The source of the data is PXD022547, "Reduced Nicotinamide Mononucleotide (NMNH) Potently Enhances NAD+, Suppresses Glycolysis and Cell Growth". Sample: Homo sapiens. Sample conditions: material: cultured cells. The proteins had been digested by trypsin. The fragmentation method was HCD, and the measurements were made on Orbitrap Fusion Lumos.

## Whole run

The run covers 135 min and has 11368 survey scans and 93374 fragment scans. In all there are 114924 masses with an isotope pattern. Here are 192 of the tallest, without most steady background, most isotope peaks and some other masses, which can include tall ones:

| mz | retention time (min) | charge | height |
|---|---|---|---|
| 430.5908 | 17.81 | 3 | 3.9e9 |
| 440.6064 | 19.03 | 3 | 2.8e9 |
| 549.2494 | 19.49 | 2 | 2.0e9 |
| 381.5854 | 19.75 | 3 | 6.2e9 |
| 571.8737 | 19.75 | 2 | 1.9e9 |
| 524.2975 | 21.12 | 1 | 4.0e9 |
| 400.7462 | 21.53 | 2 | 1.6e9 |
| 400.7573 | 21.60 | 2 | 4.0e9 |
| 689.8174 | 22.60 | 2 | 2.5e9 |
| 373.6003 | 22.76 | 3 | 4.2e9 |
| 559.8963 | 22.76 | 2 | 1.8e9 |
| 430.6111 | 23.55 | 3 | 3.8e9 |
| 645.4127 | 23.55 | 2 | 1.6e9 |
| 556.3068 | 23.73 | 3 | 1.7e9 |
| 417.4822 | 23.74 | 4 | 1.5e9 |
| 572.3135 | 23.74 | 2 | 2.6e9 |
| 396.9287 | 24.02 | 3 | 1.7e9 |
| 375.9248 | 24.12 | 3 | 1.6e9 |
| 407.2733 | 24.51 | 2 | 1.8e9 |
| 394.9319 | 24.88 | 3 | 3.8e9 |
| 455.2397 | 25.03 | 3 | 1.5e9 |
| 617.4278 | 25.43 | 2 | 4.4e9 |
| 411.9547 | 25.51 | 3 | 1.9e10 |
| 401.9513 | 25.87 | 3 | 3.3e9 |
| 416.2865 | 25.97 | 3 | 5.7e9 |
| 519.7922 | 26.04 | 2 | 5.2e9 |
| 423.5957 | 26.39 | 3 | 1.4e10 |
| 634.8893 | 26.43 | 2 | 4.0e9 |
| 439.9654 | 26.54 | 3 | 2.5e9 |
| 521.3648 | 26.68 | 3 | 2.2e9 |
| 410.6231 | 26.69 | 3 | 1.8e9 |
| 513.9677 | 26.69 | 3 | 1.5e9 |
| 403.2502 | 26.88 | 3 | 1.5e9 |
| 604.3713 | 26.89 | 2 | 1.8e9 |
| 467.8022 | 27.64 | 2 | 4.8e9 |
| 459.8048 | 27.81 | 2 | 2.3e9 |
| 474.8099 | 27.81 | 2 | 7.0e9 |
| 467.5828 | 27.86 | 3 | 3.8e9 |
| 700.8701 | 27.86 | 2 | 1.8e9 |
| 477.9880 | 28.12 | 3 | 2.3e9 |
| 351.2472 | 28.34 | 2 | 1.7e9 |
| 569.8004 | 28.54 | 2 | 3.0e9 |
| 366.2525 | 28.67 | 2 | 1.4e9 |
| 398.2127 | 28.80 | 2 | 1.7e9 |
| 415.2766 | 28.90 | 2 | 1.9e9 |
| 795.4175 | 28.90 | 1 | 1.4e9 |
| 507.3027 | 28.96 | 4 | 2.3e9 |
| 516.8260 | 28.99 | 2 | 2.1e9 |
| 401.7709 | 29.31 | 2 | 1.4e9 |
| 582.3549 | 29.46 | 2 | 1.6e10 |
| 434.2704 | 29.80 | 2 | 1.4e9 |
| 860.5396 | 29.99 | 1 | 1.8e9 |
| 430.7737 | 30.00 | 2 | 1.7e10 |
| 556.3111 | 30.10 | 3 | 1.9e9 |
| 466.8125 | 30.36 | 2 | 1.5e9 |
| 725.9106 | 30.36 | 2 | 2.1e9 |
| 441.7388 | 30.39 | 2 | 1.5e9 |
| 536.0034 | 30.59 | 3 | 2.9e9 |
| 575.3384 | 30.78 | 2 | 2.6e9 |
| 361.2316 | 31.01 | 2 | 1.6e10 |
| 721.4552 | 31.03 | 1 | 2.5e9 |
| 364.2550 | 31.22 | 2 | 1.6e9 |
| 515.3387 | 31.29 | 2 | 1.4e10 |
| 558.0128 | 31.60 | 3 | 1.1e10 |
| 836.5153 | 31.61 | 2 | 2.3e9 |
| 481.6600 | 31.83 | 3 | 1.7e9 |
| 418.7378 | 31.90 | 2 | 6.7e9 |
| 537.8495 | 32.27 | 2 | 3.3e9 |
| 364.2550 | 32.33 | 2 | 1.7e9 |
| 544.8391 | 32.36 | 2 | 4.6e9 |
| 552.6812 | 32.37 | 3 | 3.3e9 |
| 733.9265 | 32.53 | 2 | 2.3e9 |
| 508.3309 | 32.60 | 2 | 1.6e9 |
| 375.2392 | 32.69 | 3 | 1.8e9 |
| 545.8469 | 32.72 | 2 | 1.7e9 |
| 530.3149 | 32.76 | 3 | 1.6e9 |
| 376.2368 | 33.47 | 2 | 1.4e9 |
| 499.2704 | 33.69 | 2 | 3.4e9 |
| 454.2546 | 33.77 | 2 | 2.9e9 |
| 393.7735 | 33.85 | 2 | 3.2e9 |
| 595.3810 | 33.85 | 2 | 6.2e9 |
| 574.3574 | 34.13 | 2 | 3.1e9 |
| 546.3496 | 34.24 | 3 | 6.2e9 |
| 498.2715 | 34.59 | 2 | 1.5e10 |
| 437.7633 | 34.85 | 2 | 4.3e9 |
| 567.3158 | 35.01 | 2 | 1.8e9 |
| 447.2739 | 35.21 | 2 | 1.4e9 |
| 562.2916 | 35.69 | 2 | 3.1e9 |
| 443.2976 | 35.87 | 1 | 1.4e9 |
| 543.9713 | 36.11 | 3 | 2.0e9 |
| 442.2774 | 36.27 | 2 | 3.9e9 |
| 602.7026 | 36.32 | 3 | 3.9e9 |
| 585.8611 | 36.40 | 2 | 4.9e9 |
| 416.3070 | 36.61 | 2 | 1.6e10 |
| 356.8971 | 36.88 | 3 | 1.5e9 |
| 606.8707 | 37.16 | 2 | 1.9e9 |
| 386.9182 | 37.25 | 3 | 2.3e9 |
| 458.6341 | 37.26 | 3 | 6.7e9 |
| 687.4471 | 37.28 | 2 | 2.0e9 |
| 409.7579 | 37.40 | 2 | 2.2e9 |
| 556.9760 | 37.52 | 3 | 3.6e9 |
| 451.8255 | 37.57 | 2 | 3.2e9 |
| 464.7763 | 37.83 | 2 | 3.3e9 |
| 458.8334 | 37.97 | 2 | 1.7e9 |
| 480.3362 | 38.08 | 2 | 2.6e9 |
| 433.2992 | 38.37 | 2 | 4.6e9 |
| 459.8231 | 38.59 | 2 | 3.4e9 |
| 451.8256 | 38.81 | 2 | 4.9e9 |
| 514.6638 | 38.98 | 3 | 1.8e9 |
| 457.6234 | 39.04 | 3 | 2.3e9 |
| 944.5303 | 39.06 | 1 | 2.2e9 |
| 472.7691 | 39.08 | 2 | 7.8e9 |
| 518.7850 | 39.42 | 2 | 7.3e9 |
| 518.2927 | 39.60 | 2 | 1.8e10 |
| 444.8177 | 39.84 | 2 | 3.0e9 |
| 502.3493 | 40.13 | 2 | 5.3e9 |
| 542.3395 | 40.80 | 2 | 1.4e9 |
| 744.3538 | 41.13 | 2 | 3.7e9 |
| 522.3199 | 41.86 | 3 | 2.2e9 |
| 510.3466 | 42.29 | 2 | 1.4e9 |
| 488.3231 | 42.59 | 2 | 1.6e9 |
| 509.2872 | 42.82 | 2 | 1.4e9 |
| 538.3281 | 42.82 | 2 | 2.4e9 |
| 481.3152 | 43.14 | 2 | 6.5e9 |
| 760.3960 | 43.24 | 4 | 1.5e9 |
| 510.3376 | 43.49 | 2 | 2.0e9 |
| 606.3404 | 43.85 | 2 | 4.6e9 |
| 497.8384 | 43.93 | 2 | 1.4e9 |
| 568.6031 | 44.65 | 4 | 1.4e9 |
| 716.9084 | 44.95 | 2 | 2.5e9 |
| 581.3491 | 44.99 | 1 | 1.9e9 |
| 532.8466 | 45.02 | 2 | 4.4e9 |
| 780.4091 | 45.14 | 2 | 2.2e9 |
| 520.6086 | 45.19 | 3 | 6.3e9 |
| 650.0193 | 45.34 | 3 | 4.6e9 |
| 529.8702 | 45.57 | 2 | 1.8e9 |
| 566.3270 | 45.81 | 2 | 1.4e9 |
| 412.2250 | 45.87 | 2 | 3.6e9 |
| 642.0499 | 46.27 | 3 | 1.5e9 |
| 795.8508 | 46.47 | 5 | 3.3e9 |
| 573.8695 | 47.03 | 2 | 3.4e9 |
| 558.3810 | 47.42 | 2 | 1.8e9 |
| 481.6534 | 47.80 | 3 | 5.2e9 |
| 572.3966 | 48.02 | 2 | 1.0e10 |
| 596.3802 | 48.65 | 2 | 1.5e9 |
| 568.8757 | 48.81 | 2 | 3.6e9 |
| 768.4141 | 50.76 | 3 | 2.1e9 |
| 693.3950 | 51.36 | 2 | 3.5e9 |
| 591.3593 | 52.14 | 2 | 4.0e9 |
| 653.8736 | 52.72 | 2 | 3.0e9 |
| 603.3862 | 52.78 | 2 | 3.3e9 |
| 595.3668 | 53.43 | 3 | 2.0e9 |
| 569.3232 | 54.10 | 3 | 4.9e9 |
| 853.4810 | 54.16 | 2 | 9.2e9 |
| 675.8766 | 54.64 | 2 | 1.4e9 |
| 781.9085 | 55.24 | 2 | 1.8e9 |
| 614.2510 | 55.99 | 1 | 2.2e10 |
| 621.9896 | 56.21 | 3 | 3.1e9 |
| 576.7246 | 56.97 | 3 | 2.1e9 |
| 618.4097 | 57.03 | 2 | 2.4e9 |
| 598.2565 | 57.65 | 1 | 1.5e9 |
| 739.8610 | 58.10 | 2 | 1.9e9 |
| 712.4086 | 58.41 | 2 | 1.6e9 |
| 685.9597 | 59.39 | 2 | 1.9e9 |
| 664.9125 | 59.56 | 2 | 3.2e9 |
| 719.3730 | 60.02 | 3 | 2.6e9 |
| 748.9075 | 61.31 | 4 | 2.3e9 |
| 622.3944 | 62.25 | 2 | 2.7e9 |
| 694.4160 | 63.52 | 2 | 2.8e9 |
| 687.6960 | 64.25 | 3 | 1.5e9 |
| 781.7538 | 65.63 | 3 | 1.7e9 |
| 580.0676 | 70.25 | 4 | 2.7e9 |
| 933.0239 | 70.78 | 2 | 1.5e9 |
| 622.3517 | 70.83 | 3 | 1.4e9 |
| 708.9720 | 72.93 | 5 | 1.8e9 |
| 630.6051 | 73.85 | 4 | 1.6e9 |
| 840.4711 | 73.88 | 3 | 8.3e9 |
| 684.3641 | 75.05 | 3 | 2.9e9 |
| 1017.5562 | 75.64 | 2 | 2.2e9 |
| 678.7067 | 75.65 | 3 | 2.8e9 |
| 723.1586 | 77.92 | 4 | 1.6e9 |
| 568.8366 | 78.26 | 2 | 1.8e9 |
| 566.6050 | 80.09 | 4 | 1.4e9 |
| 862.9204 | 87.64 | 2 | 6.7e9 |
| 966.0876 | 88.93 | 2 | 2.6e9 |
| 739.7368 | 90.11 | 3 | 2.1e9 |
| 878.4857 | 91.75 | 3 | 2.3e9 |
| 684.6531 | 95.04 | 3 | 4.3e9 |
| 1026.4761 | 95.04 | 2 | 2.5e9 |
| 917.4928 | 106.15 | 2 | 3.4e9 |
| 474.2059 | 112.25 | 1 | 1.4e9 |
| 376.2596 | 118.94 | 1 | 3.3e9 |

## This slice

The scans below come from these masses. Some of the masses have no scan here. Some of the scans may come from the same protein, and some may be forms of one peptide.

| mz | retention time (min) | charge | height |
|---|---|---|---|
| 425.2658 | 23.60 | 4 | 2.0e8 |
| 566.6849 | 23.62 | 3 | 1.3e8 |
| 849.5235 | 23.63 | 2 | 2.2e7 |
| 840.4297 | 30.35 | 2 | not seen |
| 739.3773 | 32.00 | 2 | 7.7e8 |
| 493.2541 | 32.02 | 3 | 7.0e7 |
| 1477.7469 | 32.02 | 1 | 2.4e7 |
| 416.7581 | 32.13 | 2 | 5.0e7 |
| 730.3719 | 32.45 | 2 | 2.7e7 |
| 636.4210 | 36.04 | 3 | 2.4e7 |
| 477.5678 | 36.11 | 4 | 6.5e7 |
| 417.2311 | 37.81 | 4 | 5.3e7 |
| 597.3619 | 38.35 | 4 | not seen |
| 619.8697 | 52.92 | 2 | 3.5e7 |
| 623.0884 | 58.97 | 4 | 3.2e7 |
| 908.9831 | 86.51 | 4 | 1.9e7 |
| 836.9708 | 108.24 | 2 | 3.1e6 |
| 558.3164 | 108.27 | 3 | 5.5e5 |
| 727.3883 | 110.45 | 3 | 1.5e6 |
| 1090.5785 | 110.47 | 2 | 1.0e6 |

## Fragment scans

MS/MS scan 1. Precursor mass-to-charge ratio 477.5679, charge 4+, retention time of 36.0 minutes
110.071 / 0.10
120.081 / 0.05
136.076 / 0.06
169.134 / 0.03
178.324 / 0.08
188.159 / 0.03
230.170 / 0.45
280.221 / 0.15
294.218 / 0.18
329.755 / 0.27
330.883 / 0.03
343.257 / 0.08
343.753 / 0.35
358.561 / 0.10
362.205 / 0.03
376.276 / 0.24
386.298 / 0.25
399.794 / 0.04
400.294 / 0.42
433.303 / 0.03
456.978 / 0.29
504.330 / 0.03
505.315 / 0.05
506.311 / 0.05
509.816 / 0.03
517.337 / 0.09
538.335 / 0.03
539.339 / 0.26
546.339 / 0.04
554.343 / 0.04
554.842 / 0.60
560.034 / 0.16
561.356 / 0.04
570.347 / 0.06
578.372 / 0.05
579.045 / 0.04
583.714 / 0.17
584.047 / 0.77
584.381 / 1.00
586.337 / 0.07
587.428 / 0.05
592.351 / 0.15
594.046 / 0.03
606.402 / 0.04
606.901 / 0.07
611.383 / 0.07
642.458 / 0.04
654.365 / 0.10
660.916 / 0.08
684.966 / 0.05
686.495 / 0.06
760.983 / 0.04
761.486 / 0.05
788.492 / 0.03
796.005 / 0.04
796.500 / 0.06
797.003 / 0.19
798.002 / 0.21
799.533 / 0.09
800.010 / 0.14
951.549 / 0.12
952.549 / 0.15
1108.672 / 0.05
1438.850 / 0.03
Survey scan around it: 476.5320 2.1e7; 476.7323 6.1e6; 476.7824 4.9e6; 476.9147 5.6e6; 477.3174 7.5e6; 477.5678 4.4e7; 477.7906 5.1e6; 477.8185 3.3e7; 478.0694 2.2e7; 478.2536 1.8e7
Identified fragments: 376.276 -> y1+ +K(+229.16) | 539.339 -> y2+ +Y | 654.365 -> y3+ +D | 506.311 -> y4++ +K(+229.16) | 1108.672 -> y5+ +P | 554.842 -> y5++ | 611.383 -> y6++ +I | 660.916 -> y7++ +V | 587.428 -> b1+ +(+229.16)-K(+229.16) | 294.218 -> b1++ | 686.495 -> b2+ +V | 343.753 -> b2++ | 400.294 -> b3++ +I | 684.966 -> b6++ +PK(+229.16)D | 456.978 -> b6+++ | 570.347 -> internal PK(+229.16)D | 136.076 -> imm Y | 230.170 -> tag ion
Plausible peptides:
1. (+229.16)-K(+229.16)VIPK(+229.16)DYK(+229.16), probability 99%
Source protein: cAMP-dependent protein kinase type I-alpha regulatory subunit (PRKAR1A, P10644) (or a close relative)

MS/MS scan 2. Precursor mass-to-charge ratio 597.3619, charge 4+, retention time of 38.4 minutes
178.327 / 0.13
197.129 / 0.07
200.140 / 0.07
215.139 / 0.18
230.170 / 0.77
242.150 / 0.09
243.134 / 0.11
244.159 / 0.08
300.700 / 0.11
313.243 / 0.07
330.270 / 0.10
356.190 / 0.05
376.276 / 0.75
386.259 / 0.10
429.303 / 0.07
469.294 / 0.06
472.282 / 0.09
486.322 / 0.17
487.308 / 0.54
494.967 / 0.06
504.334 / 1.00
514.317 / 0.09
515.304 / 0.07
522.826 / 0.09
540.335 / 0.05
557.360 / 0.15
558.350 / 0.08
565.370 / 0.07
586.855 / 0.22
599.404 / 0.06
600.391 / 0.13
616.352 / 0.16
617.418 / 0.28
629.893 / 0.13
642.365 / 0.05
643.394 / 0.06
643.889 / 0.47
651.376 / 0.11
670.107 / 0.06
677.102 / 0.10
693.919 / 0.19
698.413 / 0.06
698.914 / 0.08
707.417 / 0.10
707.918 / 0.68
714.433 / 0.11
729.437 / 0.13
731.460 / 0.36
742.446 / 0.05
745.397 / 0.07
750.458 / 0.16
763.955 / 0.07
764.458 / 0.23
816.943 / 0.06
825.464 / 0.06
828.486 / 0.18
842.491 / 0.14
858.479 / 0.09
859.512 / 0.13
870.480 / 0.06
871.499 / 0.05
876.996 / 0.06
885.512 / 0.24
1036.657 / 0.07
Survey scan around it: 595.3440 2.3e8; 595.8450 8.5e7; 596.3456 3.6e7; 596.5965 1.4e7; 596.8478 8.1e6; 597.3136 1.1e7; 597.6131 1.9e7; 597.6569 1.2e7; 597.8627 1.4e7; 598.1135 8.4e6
Identified fragments: 376.276 -> y1+ +K(+229.16) | 504.334 -> y2+ +Q | 617.418 -> y3+ +L | 731.460 -> y4+ +N | 859.512 -> y5+ +Q | 243.134 -> b2+ +LE | 600.391 -> b3+ +K(+229.16) | 300.700 -> b3++ | 729.437 -> b4+ +E | 858.479 -> b5+ +E | 643.889 -> b7++ +AK(+229.16) | 707.918 -> b8++ +Q | 472.282 -> b8+++ | 764.458 -> b9++ +I | 828.486 -> b10++ +Q | 885.512 -> b11++ +N | 486.322 -> y2-H2O+ | 487.308 -> y2-NH3+ | 244.159 -> y2-NH3++ | 599.404 -> y3-H2O+ | 714.433 -> y4-NH3+ | 842.491 -> y5-NH3+ | 698.914 -> b8-H2O++ | 876.996 -> b11-NH3++ | 215.139 -> a2+ | 242.150 -> internal QI | 356.190 -> internal IQN | 429.303 -> internal AK(+229.16) | 557.360 -> internal AK(+229.16)Q | 616.352 -> internal EK(+229.16)E | 745.397 -> internal EK(+229.16)EE | 230.170 -> tag ion
Plausible peptides:
1. LEK(+229.16)EEAK(+229.16)QIQNLQK(+229.16), probability 99%
Source protein: cAMP-dependent protein kinase type I-alpha regulatory subunit (PRKAR1A, P10644)

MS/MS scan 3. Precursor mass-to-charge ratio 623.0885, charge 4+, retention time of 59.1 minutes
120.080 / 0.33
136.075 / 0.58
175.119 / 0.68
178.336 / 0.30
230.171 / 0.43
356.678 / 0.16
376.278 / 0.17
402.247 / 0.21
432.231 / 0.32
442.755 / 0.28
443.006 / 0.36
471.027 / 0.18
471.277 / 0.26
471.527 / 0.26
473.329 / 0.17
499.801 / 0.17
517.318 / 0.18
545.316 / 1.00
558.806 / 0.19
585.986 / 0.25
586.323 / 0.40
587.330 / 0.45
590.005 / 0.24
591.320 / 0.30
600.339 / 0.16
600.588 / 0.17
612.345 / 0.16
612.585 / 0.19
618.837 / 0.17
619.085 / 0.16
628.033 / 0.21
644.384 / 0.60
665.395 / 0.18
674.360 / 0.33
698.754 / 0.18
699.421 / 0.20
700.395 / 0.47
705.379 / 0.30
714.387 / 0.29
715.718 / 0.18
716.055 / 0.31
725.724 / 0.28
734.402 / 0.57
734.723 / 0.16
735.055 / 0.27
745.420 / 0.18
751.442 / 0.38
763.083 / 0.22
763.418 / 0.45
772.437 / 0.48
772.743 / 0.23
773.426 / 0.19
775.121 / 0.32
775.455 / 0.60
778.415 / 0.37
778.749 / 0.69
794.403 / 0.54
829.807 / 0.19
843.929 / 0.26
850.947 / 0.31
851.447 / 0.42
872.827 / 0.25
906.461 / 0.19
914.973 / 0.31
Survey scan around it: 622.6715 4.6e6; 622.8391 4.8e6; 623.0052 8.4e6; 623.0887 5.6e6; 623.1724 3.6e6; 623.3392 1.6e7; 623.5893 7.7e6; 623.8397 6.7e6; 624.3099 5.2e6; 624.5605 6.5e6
Identified fragments: 175.119 -> y1+ +R | 734.402 -> y6+ | 558.806 -> y9++ +PER | 715.718 -> y18+++ | 432.231 -> b2+ +(+229.16)-DS | 545.316 -> b3+ +I | 644.384 -> b4+ +V | 772.437 -> b5+ +Q | 585.986 -> b13+++ | 734.723 -> b17+++ | 714.387 -> y12-NH3++ | 794.403 -> y13-NH3++ | 850.947 -> y14-NH3++ | 914.973 -> y15-NH3++ | 517.318 -> a3+ | 618.837 -> precursor-NH3++++ | 120.080 -> imm F | 230.171 -> tag ion | 586.323 -> b13+++ 13C | 619.085 -> precursor-NH3++++ 13C | 716.055 -> y18+++ 13C | 735.055 -> b17+++ 13C | 851.447 -> y14-NH3++ 13C
Plausible peptides:
1. (+229.16)-DSIVQLC(+57.02)TARPERPMAFLR, probability 99%
Source protein: cAMP-dependent protein kinase type I-alpha regulatory subunit (PRKAR1A, P10644)

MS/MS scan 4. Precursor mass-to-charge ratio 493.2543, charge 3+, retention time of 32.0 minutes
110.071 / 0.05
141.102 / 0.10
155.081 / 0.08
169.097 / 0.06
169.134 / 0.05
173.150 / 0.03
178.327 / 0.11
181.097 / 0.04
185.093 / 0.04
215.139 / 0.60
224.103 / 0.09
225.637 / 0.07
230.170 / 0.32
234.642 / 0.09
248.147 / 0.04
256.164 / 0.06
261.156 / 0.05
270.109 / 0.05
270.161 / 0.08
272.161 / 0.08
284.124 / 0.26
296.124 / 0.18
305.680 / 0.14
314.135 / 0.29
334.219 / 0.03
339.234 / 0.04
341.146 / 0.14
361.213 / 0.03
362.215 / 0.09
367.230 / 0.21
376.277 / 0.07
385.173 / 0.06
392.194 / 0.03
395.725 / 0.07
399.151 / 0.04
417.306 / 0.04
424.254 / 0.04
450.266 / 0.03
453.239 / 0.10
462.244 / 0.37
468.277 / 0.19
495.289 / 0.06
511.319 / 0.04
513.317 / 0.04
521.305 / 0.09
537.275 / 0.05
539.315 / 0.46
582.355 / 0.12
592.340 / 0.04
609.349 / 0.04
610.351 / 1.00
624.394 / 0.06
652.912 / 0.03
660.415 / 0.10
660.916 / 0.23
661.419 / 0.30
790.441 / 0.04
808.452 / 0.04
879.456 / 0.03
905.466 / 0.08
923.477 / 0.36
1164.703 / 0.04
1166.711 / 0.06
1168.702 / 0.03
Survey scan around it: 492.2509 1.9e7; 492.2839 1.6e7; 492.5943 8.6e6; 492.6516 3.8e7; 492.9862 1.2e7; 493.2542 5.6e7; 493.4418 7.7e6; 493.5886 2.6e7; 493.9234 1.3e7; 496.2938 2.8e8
Identified fragments: 215.139 -> y2+ +PV | 272.161 -> y3+ +G | 367.230 -> b1+ +(+229.16)-H | 468.277 -> b2+ +T | 234.642 -> b2++ | 539.315 -> b3+ +A | 270.161 -> b3++ | 610.351 -> b4+ +A | 305.680 -> b4++ | 808.452 -> b6+ +PT | 923.477 -> b7+ +D | 462.244 -> b7++ | 450.266 -> b2-H2O+ | 225.637 -> b2-H2O++ | 521.305 -> b3-H2O+ | 261.156 -> b3-H2O++ | 592.340 -> b4-H2O+ | 790.441 -> b6-H2O+ | 395.725 -> b6-H2O++ | 905.466 -> b7-H2O+ | 453.239 -> b7-H2O++ | 339.234 -> a1+ | 511.319 -> a3+ | 582.355 -> a4+ | 141.102 -> internal AP-CO | 155.081 -> internal GP | 169.097 -> internal AP | 270.109 -> internal DGP | 284.124 -> internal DPA | 296.124 -> internal PTD-H2O | 314.135 -> internal PTD | 341.146 -> internal PADG | 385.173 -> internal APTD | 399.151 -> internal DPAD | 110.071 -> imm H | 230.170 -> tag ion
Plausible peptides:
1. (+229.16)-HTAAPTDPADGPV, probability 99%
Source protein: Proteolipid protein 2 (PLP2, Q04941)

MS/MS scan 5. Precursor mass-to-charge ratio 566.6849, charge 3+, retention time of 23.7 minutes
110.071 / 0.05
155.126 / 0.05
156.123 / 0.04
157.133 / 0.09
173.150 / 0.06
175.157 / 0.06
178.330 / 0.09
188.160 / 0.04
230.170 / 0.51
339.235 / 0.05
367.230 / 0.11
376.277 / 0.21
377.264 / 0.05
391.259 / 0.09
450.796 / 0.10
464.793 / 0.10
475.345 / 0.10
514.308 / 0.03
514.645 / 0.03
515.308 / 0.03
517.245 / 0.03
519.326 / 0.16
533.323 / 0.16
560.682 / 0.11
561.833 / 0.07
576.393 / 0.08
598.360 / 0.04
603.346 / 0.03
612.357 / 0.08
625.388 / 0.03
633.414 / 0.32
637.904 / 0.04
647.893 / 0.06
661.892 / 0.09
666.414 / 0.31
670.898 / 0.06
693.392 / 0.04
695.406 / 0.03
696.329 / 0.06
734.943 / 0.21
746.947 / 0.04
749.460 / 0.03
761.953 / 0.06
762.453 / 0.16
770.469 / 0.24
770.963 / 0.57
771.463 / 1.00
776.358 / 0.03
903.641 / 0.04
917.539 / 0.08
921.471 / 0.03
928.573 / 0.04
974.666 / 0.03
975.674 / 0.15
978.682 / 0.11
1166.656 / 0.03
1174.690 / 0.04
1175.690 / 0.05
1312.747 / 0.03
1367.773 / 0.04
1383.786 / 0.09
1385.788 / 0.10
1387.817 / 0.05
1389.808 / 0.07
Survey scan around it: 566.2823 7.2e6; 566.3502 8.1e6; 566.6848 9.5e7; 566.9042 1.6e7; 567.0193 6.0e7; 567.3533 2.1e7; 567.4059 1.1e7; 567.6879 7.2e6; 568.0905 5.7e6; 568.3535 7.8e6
Identified fragments: 376.277 -> y1+ +K(+229.16) | 475.345 -> y2+ +V | 576.393 -> y3+ +T | 633.414 -> y4+ +G | 770.469 -> y5+ +H | 917.539 -> y6+ +F | 637.904 -> y7++ +K(+229.16) | 666.414 -> y8++ +G | 367.230 -> b1+ +(+229.16)-H | 391.259 -> b3++ +GK(+229.16) | 928.573 -> b4+ +F | 464.793 -> b4++ | 533.323 -> b5++ +H | 561.833 -> b6++ +G | 612.357 -> b7++ +T | 661.892 -> b8++ +V | 603.346 -> b7-H2O++ | 339.235 -> a1+ | 560.682 -> precursor-H2O+++ | 110.071 -> imm H | 230.170 -> tag ion
Plausible peptides:
1. (+229.16)-HGK(+229.16)FHGTVK(+229.16), probability 99%
Source protein: Glyceraldehyde-3-phosphate dehydrogenase (GAPDH, P04406)

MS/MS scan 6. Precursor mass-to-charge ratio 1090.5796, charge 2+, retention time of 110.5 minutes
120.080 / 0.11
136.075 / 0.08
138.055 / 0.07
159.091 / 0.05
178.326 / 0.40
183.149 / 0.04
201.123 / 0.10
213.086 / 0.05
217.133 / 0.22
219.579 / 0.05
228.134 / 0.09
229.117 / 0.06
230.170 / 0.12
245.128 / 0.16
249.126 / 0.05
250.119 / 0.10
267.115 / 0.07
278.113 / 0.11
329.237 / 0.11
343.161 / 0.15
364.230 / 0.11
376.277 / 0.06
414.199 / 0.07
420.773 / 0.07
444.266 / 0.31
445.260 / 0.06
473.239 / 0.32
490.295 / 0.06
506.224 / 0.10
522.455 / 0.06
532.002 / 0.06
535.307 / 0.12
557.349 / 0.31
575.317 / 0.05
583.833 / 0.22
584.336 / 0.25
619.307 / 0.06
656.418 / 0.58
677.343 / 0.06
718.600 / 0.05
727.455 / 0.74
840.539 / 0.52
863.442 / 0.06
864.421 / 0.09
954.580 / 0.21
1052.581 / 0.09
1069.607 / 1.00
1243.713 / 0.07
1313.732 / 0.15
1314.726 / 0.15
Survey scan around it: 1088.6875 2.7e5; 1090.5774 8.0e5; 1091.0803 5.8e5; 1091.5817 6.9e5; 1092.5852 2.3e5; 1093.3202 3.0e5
Identified fragments: 249.126 -> y2+ +MV | 329.237 -> b1+ +(+229.16)-V | 444.266 -> b2+ +D | 557.349 -> b3+ +I | 656.418 -> b4+ +V | 727.455 -> b5+ +A | 840.539 -> b6+ +I | 954.580 -> b7+ +N | 1069.607 -> b8+ +D | 1313.732 -> b10+ +PF | 1052.581 -> b8-NH3+ | 201.123 -> internal DI-CO | 213.086 -> internal DP | 217.133 -> internal PF-CO | 228.134 -> internal IN | 229.117 -> internal DI | 245.128 -> internal PF | 250.119 -> internal NY-CO | 278.113 -> internal NY | 343.161 -> internal IND | 414.199 -> internal AIND | 473.239 -> internal DPFI | 506.224 -> internal DLNY | 120.080 -> imm F | 136.075 -> imm Y | 230.170 -> tag ion | 1314.726 -> b10+ 13C
Plausible peptides:
1. (+229.16)-VDIVAINDPFIDLNYMV, probability 99%
Source protein: Glyceraldehyde-3-phosphate dehydrogenase (GAPDH, P04406)

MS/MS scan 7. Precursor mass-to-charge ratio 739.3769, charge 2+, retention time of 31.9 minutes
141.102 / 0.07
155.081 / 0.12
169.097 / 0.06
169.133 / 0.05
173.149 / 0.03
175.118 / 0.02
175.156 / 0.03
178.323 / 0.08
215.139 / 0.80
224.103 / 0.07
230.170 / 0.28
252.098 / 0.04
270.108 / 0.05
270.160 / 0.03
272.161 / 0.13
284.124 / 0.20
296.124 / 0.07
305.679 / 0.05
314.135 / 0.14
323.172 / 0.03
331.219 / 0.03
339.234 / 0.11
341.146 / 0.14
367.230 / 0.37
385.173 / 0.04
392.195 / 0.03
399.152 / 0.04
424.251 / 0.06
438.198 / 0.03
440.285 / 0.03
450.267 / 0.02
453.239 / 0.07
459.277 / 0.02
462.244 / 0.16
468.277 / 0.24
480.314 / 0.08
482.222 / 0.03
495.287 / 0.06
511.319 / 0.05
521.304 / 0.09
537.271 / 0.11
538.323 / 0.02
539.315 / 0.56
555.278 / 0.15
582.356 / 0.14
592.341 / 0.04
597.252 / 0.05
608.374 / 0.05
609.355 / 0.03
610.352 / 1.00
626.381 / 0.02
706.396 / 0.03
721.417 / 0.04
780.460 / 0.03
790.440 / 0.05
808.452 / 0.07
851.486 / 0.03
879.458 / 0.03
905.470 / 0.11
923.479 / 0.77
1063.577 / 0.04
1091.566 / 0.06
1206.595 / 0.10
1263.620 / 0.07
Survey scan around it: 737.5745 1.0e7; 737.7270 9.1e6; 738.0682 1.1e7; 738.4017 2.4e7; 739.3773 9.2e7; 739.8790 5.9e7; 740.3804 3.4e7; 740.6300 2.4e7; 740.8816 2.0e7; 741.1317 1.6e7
Same neutral mass as scan 4, at another charge and at about the same time. Shared peaks include scan 4's b2+, b3+, b4+, b6+, b7+, b7++, y2+ and y3+.
Identified fragments: 215.139 -> y2+ +PV | 272.161 -> y3+ +G | 555.278 -> y6+ +PAD | 367.230 -> b1+ +(+229.16)-H | 468.277 -> b2+ +T | 539.315 -> b3+ +A | 610.352 -> b4+ +A | 808.452 -> b6+ +PT | 923.479 -> b7+ +D | 462.244 -> b7++ | 1091.566 -> b9+ +PA | 1206.595 -> b10+ +D | 1263.620 -> b11+ +G | 537.271 -> y6-H2O+ | 450.267 -> b2-H2O+ | 521.304 -> b3-H2O+ | 592.341 -> b4-H2O+ | 790.440 -> b6-H2O+ | 905.470 -> b7-H2O+ | 453.239 -> b7-H2O++ | 339.234 -> a1+ | 440.285 -> a2+ | 511.319 -> a3+ | 582.356 -> a4+ | 780.460 -> a6+ | 1063.577 -> a9+ | 141.102 -> internal AP-CO | 155.081 -> internal GP | 169.097 -> internal AP | 270.108 -> internal DGP | 284.124 -> internal DPA | 296.124 -> internal PTD-H2O | 314.135 -> internal PTD | 341.146 -> internal PADG | 385.173 -> internal APTD | 399.152 -> internal DPAD | 438.198 -> internal PADGP | 482.222 -> internal PTDPA | 597.252 -> internal PTDPAD | 230.170 -> tag ion
Plausible peptides:
1. (+229.16)-HTAAPTDPADGPV, probability 99%
Source protein: Proteolipid protein 2 (PLP2, Q04941)

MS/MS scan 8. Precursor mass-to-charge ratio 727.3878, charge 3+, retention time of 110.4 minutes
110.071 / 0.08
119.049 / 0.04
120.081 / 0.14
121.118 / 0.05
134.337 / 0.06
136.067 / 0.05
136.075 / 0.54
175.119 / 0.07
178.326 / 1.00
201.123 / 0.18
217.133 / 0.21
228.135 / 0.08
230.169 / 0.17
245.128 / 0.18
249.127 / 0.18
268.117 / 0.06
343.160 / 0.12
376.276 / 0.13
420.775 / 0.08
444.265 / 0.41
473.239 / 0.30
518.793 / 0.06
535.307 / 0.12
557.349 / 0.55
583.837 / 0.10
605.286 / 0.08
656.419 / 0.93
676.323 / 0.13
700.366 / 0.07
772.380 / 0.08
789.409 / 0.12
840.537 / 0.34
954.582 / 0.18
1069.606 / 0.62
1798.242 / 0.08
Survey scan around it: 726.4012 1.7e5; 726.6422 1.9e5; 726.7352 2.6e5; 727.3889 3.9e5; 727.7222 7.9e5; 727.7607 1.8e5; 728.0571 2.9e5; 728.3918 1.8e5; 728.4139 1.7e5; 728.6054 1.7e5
The same neutral mass as scan 6, at another charge and at about the same time. Shared peaks include scan 6's b2+, b3+, b4+, b6+, b7+, b8+ and y2+.
Identified fragments: 249.127 -> y2+ +MV | 444.265 -> b2+ +(+229.16)-VD | 557.349 -> b3+ +I | 656.419 -> b4+ +V | 840.537 -> b6+ +AI | 954.582 -> b7+ +N | 1069.606 -> b8+ +D | 217.133 -> internal PF-CO | 228.135 -> internal IN | 245.128 -> internal PF | 343.160 -> internal IND | 473.239 -> internal DPFI | 700.366 -> internal PFIDLN | 120.081 -> imm F | 136.075 -> imm Y | 230.169 -> tag ion
Plausible peptides:
1. (+229.16)-VDIVAINDPFIDLNYMV, probability 90%
Source protein: Glyceraldehyde-3-phosphate dehydrogenase (GAPDH, P04406)

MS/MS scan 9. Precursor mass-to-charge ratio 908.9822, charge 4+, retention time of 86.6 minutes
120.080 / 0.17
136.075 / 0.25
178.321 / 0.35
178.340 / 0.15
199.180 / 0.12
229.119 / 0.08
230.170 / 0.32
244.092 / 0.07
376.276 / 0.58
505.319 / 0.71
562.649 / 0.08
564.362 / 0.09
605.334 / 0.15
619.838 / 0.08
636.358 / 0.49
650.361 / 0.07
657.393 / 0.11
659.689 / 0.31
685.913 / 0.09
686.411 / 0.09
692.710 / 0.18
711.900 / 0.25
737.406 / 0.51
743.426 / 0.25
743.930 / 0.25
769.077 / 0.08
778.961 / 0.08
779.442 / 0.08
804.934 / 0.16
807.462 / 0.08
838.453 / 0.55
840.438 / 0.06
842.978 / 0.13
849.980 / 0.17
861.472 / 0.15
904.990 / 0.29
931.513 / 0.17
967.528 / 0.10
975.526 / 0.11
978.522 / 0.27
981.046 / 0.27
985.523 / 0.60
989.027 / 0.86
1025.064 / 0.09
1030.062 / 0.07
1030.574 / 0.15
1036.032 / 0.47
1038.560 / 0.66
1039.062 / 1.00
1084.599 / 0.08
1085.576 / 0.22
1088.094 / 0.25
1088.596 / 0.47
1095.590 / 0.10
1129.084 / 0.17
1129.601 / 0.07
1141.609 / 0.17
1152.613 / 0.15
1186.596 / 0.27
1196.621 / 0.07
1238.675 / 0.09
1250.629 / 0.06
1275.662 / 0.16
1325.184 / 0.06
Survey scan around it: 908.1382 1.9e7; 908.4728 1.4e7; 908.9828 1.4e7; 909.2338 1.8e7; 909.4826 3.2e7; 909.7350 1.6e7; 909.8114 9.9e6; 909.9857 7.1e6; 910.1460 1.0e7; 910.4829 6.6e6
Identified fragments: 376.276 -> y1+ +K(+229.16) | 505.319 -> y2+ +E | 636.358 -> y3+ +M | 737.406 -> y4+ +T | 838.453 -> y5+ +T | 985.523 -> y6+ +F | 1084.599 -> y7+ +V | 1141.609 -> y8+ +G | 564.362 -> b6++ | 685.913 -> b8++ +WG | 743.426 -> b9++ +D | 807.462 -> b11++ +AG | 842.978 -> b12++ +A | 605.334 -> b13+++ +E | 989.027 -> b14++ +Y | 659.689 -> b14+++ | 1038.560 -> b15++ +V | 692.710 -> b15+++ | 1088.094 -> b16++ +V | 1152.613 -> b17++ +E | 229.119 -> internal VE | 244.092 -> internal GDA | 120.080 -> imm F | 136.075 -> imm Y | 230.170 -> tag ion | 686.411 -> b8++ 13C | 743.930 -> b9++ 13C | 1039.062 -> b15++ 13C | 1088.596 -> b16++ 13C
Plausible peptides:
1. DPSK(+229.16)IK(+229.16)WGDAGAEYVVESTGVFTTMEK(+229.16), probability 99%
Source protein: Glyceraldehyde-3-phosphate dehydrogenase (GAPDH, P04406)

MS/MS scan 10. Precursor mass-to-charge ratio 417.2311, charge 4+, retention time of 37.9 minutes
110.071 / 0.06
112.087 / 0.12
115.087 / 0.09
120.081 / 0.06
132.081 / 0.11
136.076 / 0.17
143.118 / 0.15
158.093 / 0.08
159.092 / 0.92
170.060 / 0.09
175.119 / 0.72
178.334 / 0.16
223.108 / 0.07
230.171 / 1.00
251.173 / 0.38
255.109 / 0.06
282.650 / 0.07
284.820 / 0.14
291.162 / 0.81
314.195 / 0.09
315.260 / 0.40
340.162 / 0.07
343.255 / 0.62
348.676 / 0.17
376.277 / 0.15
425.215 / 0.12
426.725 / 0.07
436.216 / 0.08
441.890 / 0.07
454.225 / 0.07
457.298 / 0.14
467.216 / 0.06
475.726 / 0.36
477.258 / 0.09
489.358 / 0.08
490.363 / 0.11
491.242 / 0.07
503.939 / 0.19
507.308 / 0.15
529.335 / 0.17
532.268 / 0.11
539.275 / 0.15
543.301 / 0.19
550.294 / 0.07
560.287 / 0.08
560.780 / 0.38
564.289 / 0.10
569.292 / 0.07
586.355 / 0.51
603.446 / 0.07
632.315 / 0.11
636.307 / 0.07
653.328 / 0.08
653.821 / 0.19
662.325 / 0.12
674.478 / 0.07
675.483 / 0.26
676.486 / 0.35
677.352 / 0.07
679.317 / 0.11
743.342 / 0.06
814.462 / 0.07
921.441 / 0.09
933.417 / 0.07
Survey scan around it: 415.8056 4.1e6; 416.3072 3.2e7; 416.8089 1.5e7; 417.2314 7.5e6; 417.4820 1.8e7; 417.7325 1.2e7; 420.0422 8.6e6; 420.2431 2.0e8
Identified fragments: 175.119 -> y1+ +R | 291.162 -> y4++ +SYR | 348.676 -> y5++ +D | 426.725 -> y6++ +R | 284.820 -> y6+++ | 569.292 -> y9++ +GID | 441.890 -> y10+++ +W | 343.255 -> b1+ +(+229.16)-L | 529.335 -> b2+ +W | 586.355 -> b3+ +G | 814.462 -> b5+ +ID | 543.301 -> b7++ +RD | 158.093 -> y1-NH3+ | 314.195 -> y2-NH3+ | 477.258 -> y3-NH3+ | 564.289 -> y4-NH3+ | 282.650 -> y4-NH3++ | 679.317 -> y5-NH3+ | 340.162 -> y5-NH3++ | 475.726 -> y7-NH3++ | 532.268 -> y8-NH3++ | 560.287 -> y9-H2O++ | 560.780 -> y9-NH3++ | 653.328 -> y10-H2O++ | 653.821 -> y10-NH3++ | 315.260 -> a1+ | 112.087 -> imm R-NH3 | 136.076 -> imm Y | 159.092 -> imm W | 230.171 -> tag ion
Plausible peptides:
1. (+229.16)-LWGIDRDSYRR, probability 99%
Source protein: cAMP-dependent protein kinase type I-alpha regulatory subunit (PRKAR1A, P10644) (or a close relative)

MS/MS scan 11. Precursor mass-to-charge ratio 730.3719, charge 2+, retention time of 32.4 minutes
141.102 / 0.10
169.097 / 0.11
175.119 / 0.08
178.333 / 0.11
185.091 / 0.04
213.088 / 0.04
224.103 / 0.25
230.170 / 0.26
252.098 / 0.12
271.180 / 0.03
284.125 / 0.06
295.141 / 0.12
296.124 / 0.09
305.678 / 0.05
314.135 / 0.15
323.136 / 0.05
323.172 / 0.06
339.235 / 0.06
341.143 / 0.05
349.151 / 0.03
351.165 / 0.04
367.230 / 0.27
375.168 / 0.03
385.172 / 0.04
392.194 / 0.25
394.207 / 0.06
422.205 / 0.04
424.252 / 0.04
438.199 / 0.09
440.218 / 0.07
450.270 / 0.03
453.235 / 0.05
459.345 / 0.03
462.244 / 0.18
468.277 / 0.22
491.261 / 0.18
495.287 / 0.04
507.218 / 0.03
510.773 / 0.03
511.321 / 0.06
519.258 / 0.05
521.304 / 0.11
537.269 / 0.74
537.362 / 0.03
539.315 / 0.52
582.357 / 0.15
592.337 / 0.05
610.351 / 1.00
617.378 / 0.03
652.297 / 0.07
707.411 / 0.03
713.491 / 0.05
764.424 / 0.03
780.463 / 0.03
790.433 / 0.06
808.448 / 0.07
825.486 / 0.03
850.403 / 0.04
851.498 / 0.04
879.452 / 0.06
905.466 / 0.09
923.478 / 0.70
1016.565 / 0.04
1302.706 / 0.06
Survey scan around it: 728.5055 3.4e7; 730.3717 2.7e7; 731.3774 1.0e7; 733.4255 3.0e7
Compared with scan 7, the neutral mass is about 18.01 Da lighter. Recurring here: scan 7's b1+, b2+, b3+, b4+, b6+, b7+ and b7++. Shifted by that mass: scan 7's y6+ to 537.269.
Identified fragments: 440.218 -> y5+ | 537.269 -> y6+ +P | 652.297 -> y7+ +D | 850.403 -> y9+ +PT | 367.230 -> b1+ +(+229.16)-H | 468.277 -> b2+ +T | 539.315 -> b3+ +A | 610.351 -> b4+ +A | 707.411 -> b5+ +P | 808.448 -> b6+ +T | 923.478 -> b7+ +D | 462.244 -> b7++ | 510.773 -> b8++ +P | 351.165 -> y4-H2O+ | 422.205 -> y5-H2O+ | 519.258 -> y6-H2O+ | 450.270 -> b2-H2O+ | 521.304 -> b3-H2O+ | 592.337 -> b4-H2O+ | 790.433 -> b6-H2O+ | 905.466 -> b7-H2O+ | 453.235 -> b7-H2O++ | 339.235 -> a1+ | 511.321 -> a3+ | 582.357 -> a4+ | 780.463 -> a6+ | 141.102 -> internal AP-CO | 169.097 -> internal AP | 185.091 -> internal DP-CO | 213.088 -> internal DP | 252.098 -> internal D(-18.01)GP | 284.125 -> internal DPA | 296.124 -> internal PTD-H2O | 314.135 -> internal PTD | 323.136 -> internal PAD(-18.01)G | 385.172 -> internal APTD | 230.170 -> tag ion
Plausible peptides:
1. (+229.16)-HTAAPTDPAD(-18.01)GPV, probability 85%
Source protein: Proteolipid protein 2 (PLP2, Q04941)

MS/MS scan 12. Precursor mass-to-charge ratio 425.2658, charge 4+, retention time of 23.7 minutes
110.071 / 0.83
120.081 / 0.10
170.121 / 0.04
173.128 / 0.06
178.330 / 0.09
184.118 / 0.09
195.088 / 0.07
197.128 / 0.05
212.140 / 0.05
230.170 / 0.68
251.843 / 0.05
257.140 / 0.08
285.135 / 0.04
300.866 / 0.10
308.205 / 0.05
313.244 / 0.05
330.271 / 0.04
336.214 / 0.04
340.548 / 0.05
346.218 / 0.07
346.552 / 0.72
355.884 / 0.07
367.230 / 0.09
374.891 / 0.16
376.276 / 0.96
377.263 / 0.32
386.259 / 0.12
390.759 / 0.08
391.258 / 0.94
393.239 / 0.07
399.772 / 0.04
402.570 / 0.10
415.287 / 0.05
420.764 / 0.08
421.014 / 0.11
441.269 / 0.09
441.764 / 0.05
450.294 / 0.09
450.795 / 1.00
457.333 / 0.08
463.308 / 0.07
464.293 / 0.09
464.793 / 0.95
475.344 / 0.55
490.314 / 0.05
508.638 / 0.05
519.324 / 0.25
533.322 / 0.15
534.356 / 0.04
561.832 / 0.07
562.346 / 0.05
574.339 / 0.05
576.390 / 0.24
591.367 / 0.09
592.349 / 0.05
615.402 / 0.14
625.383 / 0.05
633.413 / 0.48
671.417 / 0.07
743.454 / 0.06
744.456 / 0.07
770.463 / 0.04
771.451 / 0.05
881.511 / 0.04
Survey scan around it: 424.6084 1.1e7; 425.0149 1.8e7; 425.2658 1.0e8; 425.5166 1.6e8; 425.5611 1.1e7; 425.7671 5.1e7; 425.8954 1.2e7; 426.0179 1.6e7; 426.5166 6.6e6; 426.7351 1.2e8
Same neutral mass as scan 5, at another charge and at about the same time. Recurring here: that scan's b3++, b4++, b5++, b6++, y1+, y2+, y3+ and y4+.
Identified fragments: 376.276 -> y1+ +K(+229.16) | 475.344 -> y2+ +V | 576.390 -> y3+ +T | 633.413 -> y4+ +G | 367.230 -> b1+ +(+229.16)-H | 184.118 -> b1++ | 391.258 -> b3++ +GK(+229.16) | 464.793 -> b4++ +F | 533.322 -> b5++ +H | 355.884 -> b5+++ | 561.832 -> b6++ +G | 374.891 -> b6+++ | 457.333 -> y2-H2O+ | 615.402 -> y4-H2O+ | 308.205 -> y4-H2O++ | 420.764 -> precursor-H2O++++ | 421.014 -> precursor-NH3++++ | 195.088 -> internal HG | 257.140 -> internal FH-CO | 285.135 -> internal FH | 415.287 -> internal GK(+229.16) | 110.071 -> imm H | 120.081 -> imm F | 230.170 -> tag ion
Plausible peptides:
1. (+229.16)-HGK(+229.16)FHGTVK(+229.16), probability 99%
Source protein: Glyceraldehyde-3-phosphate dehydrogenase (GAPDH, P04406)

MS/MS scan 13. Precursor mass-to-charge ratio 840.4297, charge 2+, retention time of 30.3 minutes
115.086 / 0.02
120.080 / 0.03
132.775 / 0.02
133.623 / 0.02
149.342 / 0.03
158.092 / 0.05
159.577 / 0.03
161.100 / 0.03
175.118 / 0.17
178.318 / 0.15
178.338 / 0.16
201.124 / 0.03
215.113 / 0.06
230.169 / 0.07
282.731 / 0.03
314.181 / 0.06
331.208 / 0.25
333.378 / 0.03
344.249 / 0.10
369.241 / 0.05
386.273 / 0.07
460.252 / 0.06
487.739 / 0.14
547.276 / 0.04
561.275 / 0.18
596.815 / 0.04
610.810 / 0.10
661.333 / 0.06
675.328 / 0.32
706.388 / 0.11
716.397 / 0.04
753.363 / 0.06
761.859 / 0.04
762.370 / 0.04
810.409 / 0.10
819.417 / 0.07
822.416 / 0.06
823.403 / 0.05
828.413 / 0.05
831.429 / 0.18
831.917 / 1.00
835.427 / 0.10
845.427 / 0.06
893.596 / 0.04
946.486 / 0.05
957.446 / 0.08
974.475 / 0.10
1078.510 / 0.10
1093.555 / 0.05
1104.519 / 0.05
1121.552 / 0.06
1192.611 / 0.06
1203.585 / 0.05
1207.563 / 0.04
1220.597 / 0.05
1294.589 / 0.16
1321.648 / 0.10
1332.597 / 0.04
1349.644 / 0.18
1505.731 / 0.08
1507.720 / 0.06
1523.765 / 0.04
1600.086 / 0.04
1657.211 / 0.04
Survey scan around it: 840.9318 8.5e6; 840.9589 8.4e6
Identified fragments: 175.118 -> y1+ +R | 331.208 -> y3+ +VG | 460.252 -> y4+ +E | 706.388 -> y6+ +FV | 835.427 -> y7+ +E | 1078.510 -> y9+ +NE | 1207.563 -> y10+ +E | 1294.589 -> y11+ +S | 386.273 -> b1+ +(+229.16)-R | 716.397 -> b4+ +SEN | 845.427 -> b5+ +E | 974.475 -> b6+ +E | 487.739 -> b6++ | 1121.552 -> b7+ +F | 561.275 -> b7++ | 1220.597 -> b8+ +V | 610.810 -> b8++ | 1349.644 -> b9+ +E | 675.328 -> b9++ | 1505.731 -> b11+ +VG | 753.363 -> b11++ | 158.092 -> y1-NH3+ | 215.113 -> y2-NH3+ | 314.181 -> y3-NH3+ | 828.413 -> b5-NH3+ | 957.446 -> b6-NH3+ | 1104.519 -> b7-NH3+ | 1203.585 -> b8-NH3+ | 1192.611 -> a8+ | 1321.648 -> a9+ | 831.429 -> precursor-H2O++ | 831.917 -> precursor-NH3++ | 120.080 -> imm F | 230.169 -> tag ion
Plausible peptides:
1. (+229.16)-RSENEEFVEVGR, probability 99%
Source protein: cAMP-dependent protein kinase type I-alpha regulatory subunit (PRKAR1A, P10644)

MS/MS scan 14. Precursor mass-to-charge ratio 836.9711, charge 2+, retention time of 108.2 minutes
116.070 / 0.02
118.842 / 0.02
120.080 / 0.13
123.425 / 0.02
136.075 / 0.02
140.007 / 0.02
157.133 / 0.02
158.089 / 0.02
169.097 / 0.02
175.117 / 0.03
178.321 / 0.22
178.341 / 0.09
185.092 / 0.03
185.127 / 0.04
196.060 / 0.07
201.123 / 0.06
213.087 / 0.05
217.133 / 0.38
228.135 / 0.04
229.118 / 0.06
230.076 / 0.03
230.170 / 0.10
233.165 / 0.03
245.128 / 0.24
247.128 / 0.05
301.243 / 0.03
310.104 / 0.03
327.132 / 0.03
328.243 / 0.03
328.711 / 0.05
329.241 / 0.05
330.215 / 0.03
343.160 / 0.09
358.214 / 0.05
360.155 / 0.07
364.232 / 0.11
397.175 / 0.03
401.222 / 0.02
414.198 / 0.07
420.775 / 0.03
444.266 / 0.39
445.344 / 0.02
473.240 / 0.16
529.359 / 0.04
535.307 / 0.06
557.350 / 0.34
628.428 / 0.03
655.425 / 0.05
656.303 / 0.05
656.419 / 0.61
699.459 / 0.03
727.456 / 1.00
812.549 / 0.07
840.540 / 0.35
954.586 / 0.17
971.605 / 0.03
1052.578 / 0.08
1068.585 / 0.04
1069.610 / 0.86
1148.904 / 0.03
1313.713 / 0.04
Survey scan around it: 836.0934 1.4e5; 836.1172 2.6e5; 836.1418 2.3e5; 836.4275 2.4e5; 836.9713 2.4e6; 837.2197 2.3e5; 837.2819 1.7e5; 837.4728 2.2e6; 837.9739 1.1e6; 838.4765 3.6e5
Against scan 8, the neutral mass is about 507.21 Da lighter. Recurring here: scan 8's b2+, b3+, b4+, b6+, b7+ and b8+.
Identified fragments: 247.128 -> y2+ +DL | 329.241 -> b1+ +(+229.16)-V | 444.266 -> b2+ +D | 557.350 -> b3+ +I | 656.419 -> b4+ +V | 727.456 -> b5+ +A | 840.540 -> b6+ +I | 954.586 -> b7+ +N | 1069.610 -> b8+ +D | 229.118 -> y2-H2O+ | 1052.578 -> b8-NH3+ | 301.243 -> a1+ | 529.359 -> a3+ | 628.428 -> a4+ | 699.459 -> a5+ | 812.549 -> a6+ | 157.133 -> internal AI-CO | 185.092 -> internal DP-CO | 185.127 -> internal AI | 213.087 -> internal DP | 217.133 -> internal PF-CO | 228.135 -> internal IN | 230.076 -> internal ND | 245.128 -> internal PF | 327.132 -> internal NDP | 343.160 -> internal IND | 358.214 -> internal PFI | 360.155 -> internal DPF | 414.198 -> internal AIND | 473.240 -> internal DPFI | 120.080 -> imm F | 230.170 -> tag ion
Plausible peptides:
1. (+229.16)-VDIVAINDPFIDL, probability 99%
Source protein: Glyceraldehyde-3-phosphate dehydrogenase (GAPDH, P04406)

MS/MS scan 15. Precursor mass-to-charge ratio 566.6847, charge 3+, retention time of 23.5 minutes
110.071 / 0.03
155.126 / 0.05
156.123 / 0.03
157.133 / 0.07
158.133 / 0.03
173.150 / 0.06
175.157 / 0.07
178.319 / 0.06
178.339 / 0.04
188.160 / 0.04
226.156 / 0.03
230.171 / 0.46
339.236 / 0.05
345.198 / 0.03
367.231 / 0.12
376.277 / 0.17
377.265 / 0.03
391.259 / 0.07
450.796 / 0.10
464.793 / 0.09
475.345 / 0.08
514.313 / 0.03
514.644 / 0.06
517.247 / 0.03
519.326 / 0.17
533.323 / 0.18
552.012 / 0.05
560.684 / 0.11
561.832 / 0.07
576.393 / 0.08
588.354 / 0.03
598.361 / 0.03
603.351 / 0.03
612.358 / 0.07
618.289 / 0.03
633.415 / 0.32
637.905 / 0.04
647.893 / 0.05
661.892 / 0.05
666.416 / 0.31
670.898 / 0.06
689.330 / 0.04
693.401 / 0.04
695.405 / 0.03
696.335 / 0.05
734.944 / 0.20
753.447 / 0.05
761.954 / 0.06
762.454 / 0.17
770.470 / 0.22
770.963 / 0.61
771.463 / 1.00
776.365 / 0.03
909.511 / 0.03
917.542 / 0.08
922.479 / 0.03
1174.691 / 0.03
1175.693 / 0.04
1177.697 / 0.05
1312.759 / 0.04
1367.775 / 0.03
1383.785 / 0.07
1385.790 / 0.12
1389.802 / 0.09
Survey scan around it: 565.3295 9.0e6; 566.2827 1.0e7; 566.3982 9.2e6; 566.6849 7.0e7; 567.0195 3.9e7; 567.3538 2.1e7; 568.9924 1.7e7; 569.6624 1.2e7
The same precursor as scan 5 and at about the same time. Shared peaks include scan 5's y1+, y2+, y3+, y4+, y5+, y6+, y7++ and y8++.
Identified fragments: 376.277 -> y1+ +K(+229.16) | 475.345 -> y2+ +V | 576.393 -> y3+ +T | 633.415 -> y4+ +G | 770.470 -> y5+ +H | 917.542 -> y6+ +F | 637.905 -> y7++ +K(+229.16) | 666.416 -> y8++ +G | 367.231 -> b1+ +(+229.16)-H | 391.259 -> b3++ +GK(+229.16) | 464.793 -> b4++ +F | 533.323 -> b5++ +H | 561.832 -> b6++ +G | 612.358 -> b7++ +T | 661.892 -> b8++ +V | 753.447 -> y5-NH3+ | 603.351 -> b7-H2O++ | 339.236 -> a1+ | 560.684 -> precursor-H2O+++ | 110.071 -> imm H | 230.171 -> tag ion
Plausible peptides:
1. (+229.16)-HGK(+229.16)FHGTVK(+229.16), probability 99%
Source protein: Glyceraldehyde-3-phosphate dehydrogenase (GAPDH, P04406)

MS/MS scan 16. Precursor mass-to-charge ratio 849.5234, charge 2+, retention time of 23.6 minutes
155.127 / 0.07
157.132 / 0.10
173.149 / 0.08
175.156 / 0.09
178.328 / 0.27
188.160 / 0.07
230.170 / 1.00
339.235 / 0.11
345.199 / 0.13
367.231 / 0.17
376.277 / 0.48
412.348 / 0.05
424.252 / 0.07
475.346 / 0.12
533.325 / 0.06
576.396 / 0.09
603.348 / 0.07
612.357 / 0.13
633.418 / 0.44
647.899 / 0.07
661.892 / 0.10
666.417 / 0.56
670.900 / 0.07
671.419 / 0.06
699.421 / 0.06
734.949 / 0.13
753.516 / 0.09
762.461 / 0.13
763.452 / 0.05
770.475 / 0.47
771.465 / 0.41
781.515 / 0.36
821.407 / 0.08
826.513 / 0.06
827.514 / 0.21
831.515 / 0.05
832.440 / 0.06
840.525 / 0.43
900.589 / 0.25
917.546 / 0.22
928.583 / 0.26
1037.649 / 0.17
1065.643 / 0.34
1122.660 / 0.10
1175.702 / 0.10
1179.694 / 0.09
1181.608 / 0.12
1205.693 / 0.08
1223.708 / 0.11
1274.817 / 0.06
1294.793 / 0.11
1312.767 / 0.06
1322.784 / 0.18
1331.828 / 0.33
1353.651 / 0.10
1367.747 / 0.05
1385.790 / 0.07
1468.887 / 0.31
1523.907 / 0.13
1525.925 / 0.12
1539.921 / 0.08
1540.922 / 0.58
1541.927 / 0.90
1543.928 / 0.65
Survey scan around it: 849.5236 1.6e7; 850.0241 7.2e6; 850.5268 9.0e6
The same neutral mass as scan 15, at another charge and at about the same time. Shared peaks include scan 15's b8++, y1+, y2+, y3+, y4+, y5+, y6+ and y8++.
Identified fragments: 376.277 -> y1+ +K(+229.16) | 475.346 -> y2+ +V | 576.396 -> y3+ +T | 633.418 -> y4+ +G | 770.475 -> y5+ +H | 917.546 -> y6+ +F | 1274.817 -> y7+ +K(+229.16) | 1331.828 -> y8+ +G | 666.417 -> y8++ | 367.231 -> b1+ +(+229.16)-H | 424.252 -> b2+ +G | 781.515 -> b3+ +K(+229.16) | 928.583 -> b4+ +F | 1065.643 -> b5+ +H | 533.325 -> b5++ | 1122.660 -> b6+ +G | 1223.708 -> b7+ +T | 612.357 -> b7++ | 1322.784 -> b8+ +V | 661.892 -> b8++ | 1205.693 -> b7-H2O+ | 603.348 -> b7-H2O++ | 339.235 -> a1+ | 753.516 -> a3+ | 900.589 -> a4+ | 1037.649 -> a5+ | 1294.793 -> a8+ | 840.525 -> precursor-H2O++ | 699.421 -> internal GK(+229.16)FH | 230.170 -> tag ion
Plausible peptides:
1. (+229.16)-HGK(+229.16)FHGTVK(+229.16), probability 99%
Source protein: Glyceraldehyde-3-phosphate dehydrogenase (GAPDH, P04406)

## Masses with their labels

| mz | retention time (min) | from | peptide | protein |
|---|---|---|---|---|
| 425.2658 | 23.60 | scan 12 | (+229.16)-HGK(+229.16)FHGTVK(+229.16) | GAPDH |
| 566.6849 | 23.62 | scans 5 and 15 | (+229.16)-HGK(+229.16)FHGTVK(+229.16) | GAPDH |
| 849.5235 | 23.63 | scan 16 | (+229.16)-HGK(+229.16)FHGTVK(+229.16) | GAPDH |
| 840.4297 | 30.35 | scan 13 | (+229.16)-RSENEEFVEVGR | PRKAR1A |
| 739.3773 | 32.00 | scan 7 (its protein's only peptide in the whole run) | (+229.16)-HTAAPTDPADGPV | PLP2 (rests on one peptide) |
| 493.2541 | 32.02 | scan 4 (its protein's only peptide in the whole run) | (+229.16)-HTAAPTDPADGPV | PLP2 (rests on one peptide) |
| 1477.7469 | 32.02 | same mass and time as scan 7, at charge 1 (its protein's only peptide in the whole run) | (+229.16)-HTAAPTDPADGPV | PLP2 (rests on one peptide) |
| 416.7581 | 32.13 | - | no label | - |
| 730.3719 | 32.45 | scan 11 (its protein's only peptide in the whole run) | (+229.16)-HTAAPTDPAD(-18.01)GPV | PLP2 (rests on one peptide) |
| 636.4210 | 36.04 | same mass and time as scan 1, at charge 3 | (+229.16)-K(+229.16)VIPK(+229.16)DYK(+229.16) | PRKAR1A (or a close relative) |
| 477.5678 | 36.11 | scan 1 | (+229.16)-K(+229.16)VIPK(+229.16)DYK(+229.16) | PRKAR1A (or a close relative) |
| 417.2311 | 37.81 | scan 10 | (+229.16)-LWGIDRDSYRR | PRKAR1A (or a close relative) |
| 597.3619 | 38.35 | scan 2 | LEK(+229.16)EEAK(+229.16)QIQNLQK(+229.16) | PRKAR1A |
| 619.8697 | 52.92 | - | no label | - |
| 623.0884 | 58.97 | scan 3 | (+229.16)-DSIVQLC(+57.02)TARPERPMAFLR | PRKAR1A |
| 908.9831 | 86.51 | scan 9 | DPSK(+229.16)IK(+229.16)WGDAGAEYVVESTGVFTTMEK(+229.16) | GAPDH |
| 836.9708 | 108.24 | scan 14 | (+229.16)-VDIVAINDPFIDL | GAPDH |
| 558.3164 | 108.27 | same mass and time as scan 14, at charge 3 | (+229.16)-VDIVAINDPFIDL | GAPDH |
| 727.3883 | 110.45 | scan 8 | (+229.16)-VDIVAINDPFIDLNYMV | GAPDH |
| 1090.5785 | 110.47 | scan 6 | (+229.16)-VDIVAINDPFIDLNYMV | GAPDH |

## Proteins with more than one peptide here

- Scans 1, 2, 3, 10 and 13: 5 peptides of cAMP-dependent protein kinase type I-alpha regulatory subunit (PRKAR1A, P10644). These scans cover residues 33-51, 57-70, 116-123, 223-233 and 306-317 of its 381 residues. 2 of the peptides could also come from a close relative.
- Scans 5, 6, 8, 9, 12, 14, 15 and 16: 4 peptides of Glyceraldehyde-3-phosphate dehydrogenase (GAPDH, P04406). These scans cover residues 28-44, 53-61 and 81-107 of its 335 residues.